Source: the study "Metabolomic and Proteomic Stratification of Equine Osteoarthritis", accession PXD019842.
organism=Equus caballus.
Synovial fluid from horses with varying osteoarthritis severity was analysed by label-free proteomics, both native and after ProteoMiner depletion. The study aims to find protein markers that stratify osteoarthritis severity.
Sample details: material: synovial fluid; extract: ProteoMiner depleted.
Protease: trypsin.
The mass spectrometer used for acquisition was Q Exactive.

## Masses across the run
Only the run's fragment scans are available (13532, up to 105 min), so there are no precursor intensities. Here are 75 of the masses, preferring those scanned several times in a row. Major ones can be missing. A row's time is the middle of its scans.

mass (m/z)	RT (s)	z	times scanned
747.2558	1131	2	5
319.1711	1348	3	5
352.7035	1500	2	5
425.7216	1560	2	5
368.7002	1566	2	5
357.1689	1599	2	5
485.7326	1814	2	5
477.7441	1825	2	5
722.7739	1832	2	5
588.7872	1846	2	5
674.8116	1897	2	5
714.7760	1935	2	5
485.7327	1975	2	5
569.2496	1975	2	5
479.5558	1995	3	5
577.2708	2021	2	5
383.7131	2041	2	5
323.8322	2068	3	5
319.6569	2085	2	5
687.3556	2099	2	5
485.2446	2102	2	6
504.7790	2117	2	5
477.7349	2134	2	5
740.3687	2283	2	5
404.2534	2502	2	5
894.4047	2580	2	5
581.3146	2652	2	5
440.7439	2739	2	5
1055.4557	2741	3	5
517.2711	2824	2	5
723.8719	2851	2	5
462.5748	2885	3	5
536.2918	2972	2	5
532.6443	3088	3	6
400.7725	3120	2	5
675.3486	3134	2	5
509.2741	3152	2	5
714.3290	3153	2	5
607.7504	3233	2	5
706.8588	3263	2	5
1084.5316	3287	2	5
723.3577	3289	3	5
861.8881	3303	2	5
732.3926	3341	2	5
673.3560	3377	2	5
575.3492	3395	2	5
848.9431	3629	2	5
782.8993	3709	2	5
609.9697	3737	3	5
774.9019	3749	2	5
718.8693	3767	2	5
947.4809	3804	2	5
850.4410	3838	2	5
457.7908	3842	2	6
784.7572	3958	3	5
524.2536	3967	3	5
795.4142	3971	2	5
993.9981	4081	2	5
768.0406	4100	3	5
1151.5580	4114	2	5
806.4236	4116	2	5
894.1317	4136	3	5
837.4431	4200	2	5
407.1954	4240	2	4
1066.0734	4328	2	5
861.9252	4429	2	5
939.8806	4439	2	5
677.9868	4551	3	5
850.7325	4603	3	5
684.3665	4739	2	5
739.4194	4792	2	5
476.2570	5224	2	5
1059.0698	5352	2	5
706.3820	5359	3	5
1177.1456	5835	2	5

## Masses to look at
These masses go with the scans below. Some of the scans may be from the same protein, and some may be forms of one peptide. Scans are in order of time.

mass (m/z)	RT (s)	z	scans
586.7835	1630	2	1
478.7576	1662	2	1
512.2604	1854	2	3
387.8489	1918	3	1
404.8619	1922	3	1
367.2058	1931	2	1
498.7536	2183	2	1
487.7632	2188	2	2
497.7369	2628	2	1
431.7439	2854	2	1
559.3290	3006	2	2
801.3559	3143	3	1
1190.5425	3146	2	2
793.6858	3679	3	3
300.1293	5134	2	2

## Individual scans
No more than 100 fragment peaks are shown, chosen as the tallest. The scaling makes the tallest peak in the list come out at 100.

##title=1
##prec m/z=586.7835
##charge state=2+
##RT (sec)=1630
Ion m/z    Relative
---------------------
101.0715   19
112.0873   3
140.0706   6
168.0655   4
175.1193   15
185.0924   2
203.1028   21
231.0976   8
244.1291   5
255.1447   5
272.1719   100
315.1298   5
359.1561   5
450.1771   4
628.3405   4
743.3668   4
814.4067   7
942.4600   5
Peak identities:
* 101.0715 = Imm-Q
* 112.0873 = Imm-R-NH3
* 175.1193 = y1
* 203.1028 = a2
* 231.0976 = b2
* 255.1447 = y2-NH3
* 272.1719 = y2
* 315.1298 = int(QAD)
* 359.1561 = b3
* 628.3405 = y5
* 743.3668 = y6
* 814.4067 = y7
* 942.4600 = y8
Candidate: TEQADQIDPR, 99%
Protein: Vitamin K-dependent protein C (PROC, A0A3Q2HDL4)

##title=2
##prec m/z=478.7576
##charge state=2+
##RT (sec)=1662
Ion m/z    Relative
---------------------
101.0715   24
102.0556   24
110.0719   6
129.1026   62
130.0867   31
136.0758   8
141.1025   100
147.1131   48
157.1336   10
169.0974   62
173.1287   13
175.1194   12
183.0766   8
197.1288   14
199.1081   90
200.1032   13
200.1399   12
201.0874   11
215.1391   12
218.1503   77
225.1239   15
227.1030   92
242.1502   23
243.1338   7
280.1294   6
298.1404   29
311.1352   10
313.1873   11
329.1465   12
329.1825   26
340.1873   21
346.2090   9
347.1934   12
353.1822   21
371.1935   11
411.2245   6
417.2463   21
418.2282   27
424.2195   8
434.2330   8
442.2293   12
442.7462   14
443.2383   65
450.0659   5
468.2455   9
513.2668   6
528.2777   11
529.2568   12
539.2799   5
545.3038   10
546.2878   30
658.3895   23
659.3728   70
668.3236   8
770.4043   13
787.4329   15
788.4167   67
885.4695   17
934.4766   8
Peak identities:
* 101.0715 = Imm-Q
* 102.0556 = Imm-E
* 129.1026 = y1-H2O
* 130.0867 = y1-NH3
* 141.1025 = a2
* 147.1131 = y1
* 169.0974 = b2
* 199.1081 = int(PE-CO)
* 200.1032 = int(QA)
* 200.1399 = y2-H2O
* 201.0874 = int(AQ[Deamidated])
* 215.1391 = int(EL-CO)
* 218.1503 = y2
* 225.1239 = int(EL-H2O)
* 227.1030 = int(PE)
* 242.1502 = int(LQ)
* 243.1338 = int(EL)
* 280.1294 = b3-H2O
* 298.1404 = b3
* 313.1873 = int(LQA)
* 329.1465 = int(QAQ[Deamidated])
* 329.1825 = y3-H2O
* 340.1873 = int(PEL)
* 347.1934 = y3
* 353.1822 = int(ELQ-H2O)
* 371.1935 = int(ELQ)
* 411.2245 = b4
* 418.2282 = y4
* 434.2330 = y8-H2O^2+
* 442.2293 = int(ELQA)
* 443.2383 = y8^2+
* 468.2455 = int(PELQ)
* 539.2799 = b5
* 546.2878 = y5
* 659.3728 = y6
* 668.3236 = int(PELQAQ[Deamidated])
* 770.4043 = y7-H2O
* 788.4167 = y7
* 885.4695 = y8
Candidate: APELQAQ[Deamidated]AK, 75% / APELQ[Deamidated]AQAK, 20%
Positional isomers that this scan does not fully resolve.
Protein: Apolipoprotein A-II (APOA2, P83704)

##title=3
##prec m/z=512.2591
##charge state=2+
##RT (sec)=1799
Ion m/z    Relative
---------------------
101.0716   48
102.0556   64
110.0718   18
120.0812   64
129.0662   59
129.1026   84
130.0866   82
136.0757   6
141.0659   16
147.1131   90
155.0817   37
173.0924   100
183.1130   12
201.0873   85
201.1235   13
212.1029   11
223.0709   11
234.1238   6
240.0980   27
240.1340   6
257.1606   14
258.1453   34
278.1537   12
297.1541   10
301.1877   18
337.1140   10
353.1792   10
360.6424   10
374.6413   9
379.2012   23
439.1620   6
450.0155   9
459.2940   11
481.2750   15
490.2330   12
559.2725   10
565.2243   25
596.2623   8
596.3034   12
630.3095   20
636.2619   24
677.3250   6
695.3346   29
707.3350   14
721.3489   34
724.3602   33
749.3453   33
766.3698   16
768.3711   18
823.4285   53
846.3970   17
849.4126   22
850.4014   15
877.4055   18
Peak identities:
* 101.0716 = Imm-Q
* 102.0556 = Imm-E
* 129.1026 = y1-H2O
* 130.0866 = y1-NH3
* 147.1131 = y1
* 173.0924 = a2
* 201.0873 = b2
* 257.1606 = y2-H2O
* 258.1453 = y2-NH3
* 337.1140 = int(QD[Cation:Na]A)
* 459.2940 = y4
* 565.2243 = b5
* 596.3034 = y5
* 636.2619 = b6
* 707.3350 = y6-NH3
* 721.3489 = a7
* 724.3602 = y6
* 749.3453 = b7
* 823.4285 = y7
* 849.4126 = a8
* 877.4055 = b8
Candidate: AEVQDALQK with a sodium ion in place of a proton (+21.982 Da) (unlocalised), 90%
Protein: C4a anaphylatoxin (LOC100059239, A0A9L0R7H5)

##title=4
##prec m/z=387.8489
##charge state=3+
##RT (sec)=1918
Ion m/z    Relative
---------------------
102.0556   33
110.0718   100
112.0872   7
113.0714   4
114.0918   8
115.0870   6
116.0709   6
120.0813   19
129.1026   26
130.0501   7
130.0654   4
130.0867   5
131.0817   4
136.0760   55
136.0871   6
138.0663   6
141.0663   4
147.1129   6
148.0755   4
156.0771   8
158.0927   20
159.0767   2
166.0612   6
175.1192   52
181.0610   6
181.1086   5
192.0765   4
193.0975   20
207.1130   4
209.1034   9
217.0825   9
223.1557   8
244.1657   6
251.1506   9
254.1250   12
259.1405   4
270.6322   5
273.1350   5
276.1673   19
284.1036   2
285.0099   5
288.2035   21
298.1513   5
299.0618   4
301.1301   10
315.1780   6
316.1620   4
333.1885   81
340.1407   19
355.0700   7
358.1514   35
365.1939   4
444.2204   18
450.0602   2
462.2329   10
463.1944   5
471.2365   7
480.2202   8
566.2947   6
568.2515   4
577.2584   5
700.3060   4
Peak identities:
* 102.0556 = Imm-E
* 110.0718 = Imm-H
* 112.0872 = Imm-R-NH3
* 131.0817 = int(GT-CO)
* 136.0760 = Imm-Y
* 141.0663 = int(GT-H2O)
* 158.0927 = y1-NH3
* 159.0767 = int(GT)
* 175.1192 = y1
* 193.0975 = a2
* 223.1557 = int(HL-CO)
* 251.1506 = int(HL)
* 259.1405 = y2-NH3
* 273.1350 = int(YH-CO)
* 276.1673 = y2
* 301.1301 = int(YH)
* 315.1780 = y3-H2O
* 316.1620 = y3-NH3
* 333.1885 = y3
* 340.1407 = b3-H2O
* 358.1514 = b3
* 365.1939 = int(HLN)
* 444.2204 = y4-H2O
* 462.2329 = y4
* 471.2365 = b4
* 480.2202 = int(HLND)
* 568.2515 = b5-NH3
* 577.2584 = y5
* 700.3060 = b6
Candidate: GYHLNDEGTR, 99%
Protein: Fibulin-1 (FBLN1, A0A3Q2GXX5)

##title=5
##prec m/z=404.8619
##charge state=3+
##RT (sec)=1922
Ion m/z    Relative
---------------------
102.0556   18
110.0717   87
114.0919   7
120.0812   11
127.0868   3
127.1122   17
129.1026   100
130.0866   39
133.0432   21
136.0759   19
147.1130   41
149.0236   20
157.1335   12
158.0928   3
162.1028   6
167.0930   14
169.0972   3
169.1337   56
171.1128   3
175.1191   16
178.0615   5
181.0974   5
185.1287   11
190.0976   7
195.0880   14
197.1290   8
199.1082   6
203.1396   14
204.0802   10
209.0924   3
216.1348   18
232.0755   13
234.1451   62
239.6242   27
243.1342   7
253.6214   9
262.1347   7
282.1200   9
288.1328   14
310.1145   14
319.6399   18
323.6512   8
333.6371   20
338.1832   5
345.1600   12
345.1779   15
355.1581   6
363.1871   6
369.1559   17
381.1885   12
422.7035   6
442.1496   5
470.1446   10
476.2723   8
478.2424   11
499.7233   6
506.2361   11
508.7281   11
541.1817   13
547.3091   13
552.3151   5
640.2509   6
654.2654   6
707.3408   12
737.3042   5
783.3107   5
Peak identities:
* 102.0556 = Imm-E
* 110.0717 = Imm-H
* 129.1026 = y1-H2O
* 130.0866 = y1-NH3
* 133.0432 = Imm-C(cam)
* 147.1130 = y1
* 157.1335 = int(AL-CO)
* 167.0930 = int(GH-CO)
* 169.1337 = a2
* 185.1287 = int(AL)
* 195.0880 = int(GH)
* 197.1290 = b2
* 204.0802 = int(C[Carbamidomethyl]A-CO)
* 216.1348 = y2-H2O
* 232.0755 = int(C[Carbamidomethyl]A)
* 234.1451 = y2
* 243.1342 = int(LE)
* 253.6214 = b5^2+
* 310.1145 = int(DGH)
* 333.6371 = b6^2+
* 345.1600 = int(C[Carbamidomethyl]AL)
* 345.1779 = y3-H2O
* 363.1871 = y3
* 369.1559 = b7^2+
* 422.7035 = y7^2+
* 470.1446 = int(DGHC[Carbamidomethyl])
* 476.2723 = y4
* 478.2424 = a5
* 499.7233 = y9-H2O^2+
* 506.2361 = b5
* 508.7281 = y9^2+
* 547.3091 = y5
* 707.3408 = y6
* 737.3042 = b7
Candidate: PVDGHC[Carbamidomethyl]ALESK, 99%
Protein: Factor VII-activating protease (HABP2, A0A5F5PJC3)

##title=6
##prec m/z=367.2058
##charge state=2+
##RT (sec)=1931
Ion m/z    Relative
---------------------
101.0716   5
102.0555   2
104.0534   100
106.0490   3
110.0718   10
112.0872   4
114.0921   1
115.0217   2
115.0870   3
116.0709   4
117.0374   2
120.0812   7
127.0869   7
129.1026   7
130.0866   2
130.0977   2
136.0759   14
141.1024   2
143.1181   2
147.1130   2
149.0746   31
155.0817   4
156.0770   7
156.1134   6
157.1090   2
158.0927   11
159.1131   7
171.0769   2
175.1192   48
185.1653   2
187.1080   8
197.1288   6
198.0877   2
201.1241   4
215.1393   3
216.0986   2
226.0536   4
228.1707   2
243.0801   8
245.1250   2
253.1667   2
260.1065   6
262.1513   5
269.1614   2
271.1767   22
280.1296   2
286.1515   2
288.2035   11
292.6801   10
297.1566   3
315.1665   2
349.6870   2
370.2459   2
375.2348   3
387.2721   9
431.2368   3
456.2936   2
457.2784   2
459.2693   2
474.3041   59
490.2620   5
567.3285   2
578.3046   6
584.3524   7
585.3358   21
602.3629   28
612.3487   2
Peak identities:
* 104.0534 = Imm-M
* 112.0872 = Imm-R-NH3
* 157.1090 = y1-H2O
* 158.0927 = y1-NH3
* 175.1192 = y1
* 201.1241 = int(IS)
* 245.1250 = y2-NH3
* 260.1065 = b3
* 262.1513 = y2
* 292.6801 = y6-H2O^2+
* 375.2348 = y3
* 456.2936 = y4-H2O
* 457.2784 = y4-NH3
* 474.3041 = y4
* 584.3524 = y6-H2O
* 585.3358 = y6-NH3
* 602.3629 = y6
Candidate: MAGVISR, 95%
Protein: Double-strand break repair protein (MRE11, A0A9L0RYG0)

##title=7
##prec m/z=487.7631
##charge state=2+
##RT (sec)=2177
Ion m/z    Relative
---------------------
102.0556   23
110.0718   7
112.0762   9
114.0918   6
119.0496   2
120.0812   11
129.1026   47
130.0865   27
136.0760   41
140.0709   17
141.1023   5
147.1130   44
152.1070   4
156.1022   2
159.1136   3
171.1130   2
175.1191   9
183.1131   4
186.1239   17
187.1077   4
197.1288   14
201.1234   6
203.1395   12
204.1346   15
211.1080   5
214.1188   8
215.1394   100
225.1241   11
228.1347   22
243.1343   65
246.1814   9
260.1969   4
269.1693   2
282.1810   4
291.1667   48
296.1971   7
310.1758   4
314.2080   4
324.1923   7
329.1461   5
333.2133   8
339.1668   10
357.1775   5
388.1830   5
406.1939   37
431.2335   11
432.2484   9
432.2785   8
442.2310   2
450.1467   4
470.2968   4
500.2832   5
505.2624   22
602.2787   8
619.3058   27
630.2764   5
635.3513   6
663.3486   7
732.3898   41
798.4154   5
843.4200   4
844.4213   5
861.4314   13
Peak identities:
* 102.0556 = Imm-E
* 129.1026 = y1-H2O
* 130.0865 = y1-NH3
* 147.1130 = y1
* 186.1239 = y2-H2O
* 187.1077 = y2-NH3
* 204.1346 = y2
* 214.1188 = int(NV)
* 215.1394 = a2
* 225.1241 = b2-H2O
* 228.1347 = int(LN)
* 243.1343 = b2
* 291.1667 = y3
* 329.1461 = int(NVD)
* 339.1668 = int(ELN-H2O)
* 357.1775 = int(ELN)
* 388.1830 = y4-H2O
* 406.1939 = y4
* 442.2310 = int(LNVD)
* 505.2624 = y5
* 602.2787 = y6-NH3
* 619.3058 = y6
* 732.3898 = y7
* 843.4200 = y8-H2O
* 861.4314 = y8
Candidate: LELNVDSGK, 99%
Protein: C4a anaphylatoxin (LOC100059239, A0A9L0R7H5)

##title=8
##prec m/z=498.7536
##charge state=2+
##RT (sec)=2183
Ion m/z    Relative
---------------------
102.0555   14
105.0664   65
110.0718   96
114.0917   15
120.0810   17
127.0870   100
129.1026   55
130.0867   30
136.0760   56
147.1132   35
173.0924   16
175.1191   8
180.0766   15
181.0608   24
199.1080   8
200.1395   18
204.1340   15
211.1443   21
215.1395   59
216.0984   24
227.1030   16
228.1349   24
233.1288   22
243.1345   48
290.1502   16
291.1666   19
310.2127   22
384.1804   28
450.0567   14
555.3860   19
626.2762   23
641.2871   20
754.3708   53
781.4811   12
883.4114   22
Compared with scan 7, the neutral mass is about 21.98 Da heavier. Recurring here: that scan's b2, y1, y2 and y3. Moved by the same mass: scan 7's y6 to 641.2871, y7 to 754.3708, y8 to 883.4114.
Peak identities:
* 102.0555 = Imm-E
* 129.1026 = y1-H2O
* 130.0867 = y1-NH3
* 147.1132 = y1
* 204.1340 = y2
* 215.1395 = a2
* 243.1345 = b2
* 291.1666 = y3
* 641.2871 = y6
* 754.3708 = y7
* 883.4114 = y8
Candidate: LELNVDSGK + a sodium ion in place of a proton (+21.982 Da) (site open), 90%
Protein: C4a anaphylatoxin (LOC100059239, A0A9L0R7H5)

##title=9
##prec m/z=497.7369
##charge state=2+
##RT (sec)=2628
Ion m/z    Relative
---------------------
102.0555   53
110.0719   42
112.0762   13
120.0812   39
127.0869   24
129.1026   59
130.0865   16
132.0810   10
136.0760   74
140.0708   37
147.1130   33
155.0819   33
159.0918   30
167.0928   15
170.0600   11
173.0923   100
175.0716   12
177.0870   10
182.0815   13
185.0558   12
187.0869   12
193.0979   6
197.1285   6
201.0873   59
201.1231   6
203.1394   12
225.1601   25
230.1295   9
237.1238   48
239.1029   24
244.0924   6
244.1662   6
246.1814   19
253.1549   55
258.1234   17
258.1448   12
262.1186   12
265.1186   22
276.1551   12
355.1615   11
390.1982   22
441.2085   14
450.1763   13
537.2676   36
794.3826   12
Peak identities:
* 102.0555 = Imm-E
* 120.0812 = Imm-F
* 129.1026 = y1-H2O
* 130.0865 = y1-NH3
* 147.1130 = y1
* 159.0918 = Imm-W
* 173.0923 = a2
* 201.0873 = b2
* 258.1448 = y2-H2O
* 276.1551 = y2
* 390.1982 = y3
* 537.2676 = y4
* 794.3826 = y6
Candidate: AEAWFNEK, 99%
Protein: Keratin, type I cytoskeletal 10 (KRT10, P13645, Homo sapiens) (or a close relative), a common contaminant

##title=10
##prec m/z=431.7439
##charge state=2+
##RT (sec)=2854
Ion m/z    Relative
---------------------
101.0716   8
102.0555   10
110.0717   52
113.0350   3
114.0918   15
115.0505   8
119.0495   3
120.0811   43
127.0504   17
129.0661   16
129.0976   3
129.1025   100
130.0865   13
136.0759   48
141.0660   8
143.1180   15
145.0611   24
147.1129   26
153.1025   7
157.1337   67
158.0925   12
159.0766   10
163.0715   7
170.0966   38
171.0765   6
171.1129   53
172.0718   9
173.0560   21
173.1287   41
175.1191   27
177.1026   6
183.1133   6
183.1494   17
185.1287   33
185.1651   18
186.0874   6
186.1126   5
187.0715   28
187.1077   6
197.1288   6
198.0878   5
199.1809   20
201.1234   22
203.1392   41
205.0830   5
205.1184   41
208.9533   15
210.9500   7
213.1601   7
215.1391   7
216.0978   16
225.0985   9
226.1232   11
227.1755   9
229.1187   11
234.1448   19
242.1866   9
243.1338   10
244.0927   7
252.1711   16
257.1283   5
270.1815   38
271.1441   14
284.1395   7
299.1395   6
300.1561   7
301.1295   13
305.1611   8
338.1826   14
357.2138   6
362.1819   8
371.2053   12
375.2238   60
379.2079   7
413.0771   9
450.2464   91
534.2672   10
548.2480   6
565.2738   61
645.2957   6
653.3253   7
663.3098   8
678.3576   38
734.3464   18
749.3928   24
Peak identities:
* 120.0811 = Imm-F
* 157.1337 = a2
* 158.0925 = y1-NH3
* 175.1191 = y1
* 185.1287 = b2
* 244.0927 = int(DAG)
* 300.1561 = int(AID)
* 305.1611 = y2-NH3
* 362.1819 = y3-NH3
* 379.2079 = y3
* 450.2464 = y4
* 548.2480 = y5-NH3
* 565.2738 = y5
* 678.3576 = y6
* 749.3928 = y7
Candidate: LAIDAGFR, 99%
Protein: Aldo-keto reductase family 1 member C23-like protein (PGFS, Q6W8P9)

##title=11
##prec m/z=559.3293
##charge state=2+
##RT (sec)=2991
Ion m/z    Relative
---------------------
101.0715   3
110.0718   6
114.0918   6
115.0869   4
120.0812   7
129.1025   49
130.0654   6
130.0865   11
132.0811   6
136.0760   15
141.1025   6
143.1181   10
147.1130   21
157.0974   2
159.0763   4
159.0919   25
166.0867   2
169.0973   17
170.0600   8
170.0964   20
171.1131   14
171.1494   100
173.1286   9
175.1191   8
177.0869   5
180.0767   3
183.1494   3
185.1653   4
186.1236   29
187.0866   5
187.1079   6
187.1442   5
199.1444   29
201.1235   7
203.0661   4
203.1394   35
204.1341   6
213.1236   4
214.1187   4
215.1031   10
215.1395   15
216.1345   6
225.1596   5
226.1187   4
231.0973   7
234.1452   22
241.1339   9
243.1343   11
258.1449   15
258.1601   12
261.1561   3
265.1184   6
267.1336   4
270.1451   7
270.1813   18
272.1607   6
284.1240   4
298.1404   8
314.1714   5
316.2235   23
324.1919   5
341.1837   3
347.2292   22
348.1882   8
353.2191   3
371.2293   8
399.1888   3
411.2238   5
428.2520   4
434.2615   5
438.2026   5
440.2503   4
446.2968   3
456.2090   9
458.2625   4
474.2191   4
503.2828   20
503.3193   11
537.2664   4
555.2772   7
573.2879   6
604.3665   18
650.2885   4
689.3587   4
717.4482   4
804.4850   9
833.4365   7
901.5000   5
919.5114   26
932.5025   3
Peak identities:
* 129.1025 = y1-H2O
* 130.0865 = y1-NH3
* 147.1130 = y1
* 171.1494 = a2
* 199.1444 = b2
* 216.1345 = y2-H2O
* 234.1452 = y2
* 258.1449 = int(TGV)
* 270.1813 = int(GVL)
* 272.1607 = int(LTG)
* 314.1714 = b3
* 347.2292 = y3
* 371.2293 = int(LTGV)
* 446.2968 = y4
* 503.3193 = y5
* 604.3665 = y6
* 717.4482 = y7
* 804.4850 = y8
* 901.5000 = y9-H2O
* 919.5114 = y9
Candidate: VVDSLTGVLSK, 99%
Protein: BPI fold containing family A member 2 (BPIFA2, F7DU87)

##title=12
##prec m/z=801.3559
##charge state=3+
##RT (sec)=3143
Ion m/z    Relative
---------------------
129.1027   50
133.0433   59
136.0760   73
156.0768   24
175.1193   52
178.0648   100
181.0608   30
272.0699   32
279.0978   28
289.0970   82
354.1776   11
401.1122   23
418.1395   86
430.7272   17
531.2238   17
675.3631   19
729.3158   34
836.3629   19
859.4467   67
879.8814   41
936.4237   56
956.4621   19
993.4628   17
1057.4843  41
Peak identities:
* 133.0433 = a1
* 175.1193 = y1
* 272.0699 = b2-NH3
* 289.0970 = b2
* 401.1122 = b3-NH3
* 418.1395 = b3
* 531.2238 = b4
* 675.3631 = y5
* 836.3629 = y14^2+
* 859.4467 = y7
* 879.8814 = y15^2+
* 936.4237 = y16^2+
* 956.4621 = y8-NH3
* 1057.4843 = y18^2+
Candidate: C[Carbamidomethyl]QEILSVDC[Carbamidomethyl]STNNPSQMQLR + a sodium ion in place of a proton (+21.982 Da) (site open), 40% / anything else, 60%
Protein: Clusterin (CLU, Q29482), if the peptide is right

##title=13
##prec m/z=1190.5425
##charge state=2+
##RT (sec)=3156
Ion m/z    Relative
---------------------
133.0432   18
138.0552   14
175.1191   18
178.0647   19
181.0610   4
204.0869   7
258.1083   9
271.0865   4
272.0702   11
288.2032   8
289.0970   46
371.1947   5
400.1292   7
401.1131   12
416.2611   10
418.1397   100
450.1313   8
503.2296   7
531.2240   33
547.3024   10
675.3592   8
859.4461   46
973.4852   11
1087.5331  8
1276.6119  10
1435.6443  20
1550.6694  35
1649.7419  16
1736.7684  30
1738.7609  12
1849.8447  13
Peak identities:
* 133.0432 = a1
* 175.1191 = y1
* 258.1083 = int(QE)
* 271.0865 = b2-H2O
* 272.0702 = b2-NH3
* 288.2032 = y2
* 289.0970 = b2
* 371.1947 = int(QEI)
* 400.1292 = b3-H2O
* 401.1131 = b3-NH3
* 416.2611 = y3
* 418.1397 = b3
* 503.2296 = a4
* 531.2240 = b4
* 547.3024 = y4
* 675.3592 = y5
* 859.4461 = y7
* 973.4852 = y8
* 1087.5331 = y9
* 1435.6443 = y12
* 1550.6694 = y13
* 1649.7419 = y14
* 1736.7684 = y15
* 1849.8447 = y16
Candidate: C[Carbamidomethyl]QEILSVDC[Carbamidomethyl]STNNPSQMQLR, 99%
Protein: Clusterin (CLU, Q29482)

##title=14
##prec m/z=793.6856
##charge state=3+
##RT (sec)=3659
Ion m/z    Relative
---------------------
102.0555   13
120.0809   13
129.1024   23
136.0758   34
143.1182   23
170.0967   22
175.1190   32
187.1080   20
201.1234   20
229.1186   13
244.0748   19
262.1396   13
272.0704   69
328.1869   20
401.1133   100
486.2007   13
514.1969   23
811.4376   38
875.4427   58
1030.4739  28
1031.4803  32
Peak identities:
* 102.0555 = Imm-E
* 175.1190 = y1
* 187.1080 = int(SV)
* 201.1234 = int(LS)
* 244.0748 = a2
* 272.0704 = b2
* 401.1133 = b3
* 486.2007 = a4
* 514.1969 = b4
* 811.4376 = y7-CH4SO
* 875.4427 = y7
Candidate: C[Pyro-carbamidomethyl]QEILSVDC[Carbamidomethyl]STNNPSQM[Oxidation]QLR, 30% / C[Pyro-carbamidomethyl]QEILSVDC[Carbamidomethyl]STNNP[Oxidation]SQMQLR, 10% / anything else, 60%
Positional isomers that this scan does not fully resolve.
Protein: Clusterin (CLU, Q29482), if the peptide is right

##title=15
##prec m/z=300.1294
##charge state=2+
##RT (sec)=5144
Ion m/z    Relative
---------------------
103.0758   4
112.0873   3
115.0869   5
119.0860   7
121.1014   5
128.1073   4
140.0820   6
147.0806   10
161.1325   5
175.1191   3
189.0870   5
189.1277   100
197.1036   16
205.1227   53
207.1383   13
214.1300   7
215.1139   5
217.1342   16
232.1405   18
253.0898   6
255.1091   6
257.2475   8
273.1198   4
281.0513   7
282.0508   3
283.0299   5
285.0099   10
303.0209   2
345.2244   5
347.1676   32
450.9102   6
Peak identities: -
Candidate: none found

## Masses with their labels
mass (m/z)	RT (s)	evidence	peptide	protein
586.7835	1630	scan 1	TEQADQIDPR	PROC
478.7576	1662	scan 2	APELQAQ[Deamidated]AK (site uncertain)	APOA2
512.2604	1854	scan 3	AEVQDALQK, carrying a sodium ion in place of a proton (+21.982 Da) at an undetermined site	C4a anaphylatoxin (A0A9L0R7H5)
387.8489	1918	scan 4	GYHLNDEGTR	FBLN1
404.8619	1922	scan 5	PVDGHC[Carbamidomethyl]ALESK	HABP2
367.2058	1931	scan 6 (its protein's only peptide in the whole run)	MAGVISR	MRE11 (rests on one peptide)
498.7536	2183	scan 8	LELNVDSGK with a sodium ion in place of a proton (+21.982 Da) (unlocalised)	C4a anaphylatoxin (A0A9L0R7H5)
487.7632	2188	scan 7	LELNVDSGK	C4a anaphylatoxin (A0A9L0R7H5)
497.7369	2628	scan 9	AEAWFNEK	KRT10 of Homo sapiens (or a close relative), a contaminant
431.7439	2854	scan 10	LAIDAGFR	PGFS
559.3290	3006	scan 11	VVDSLTGVLSK	BPIFA2
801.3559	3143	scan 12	C[Carbamidomethyl]QEILSVDC[Carbamidomethyl]STNNPSQMQLR plus a sodium ion in place of a proton (+21.982 Da), site not determined (only a guess)	CLU, if the peptide is right
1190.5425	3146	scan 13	C[Carbamidomethyl]QEILSVDC[Carbamidomethyl]STNNPSQMQLR	CLU
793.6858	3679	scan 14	C[Pyro-carbamidomethyl]QEILSVDC[Carbamidomethyl]STNNPSQM[Oxidation]QLR (only a guess)	CLU, if the peptide is right
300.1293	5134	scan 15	no label	-

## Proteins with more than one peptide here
- Scans 3, 7 and 8: 2 peptides of C4a anaphylatoxin (LOC100059239, A0A9L0R7H5). These scans cover residues 317-325 and 571-579 of its 1744 residues.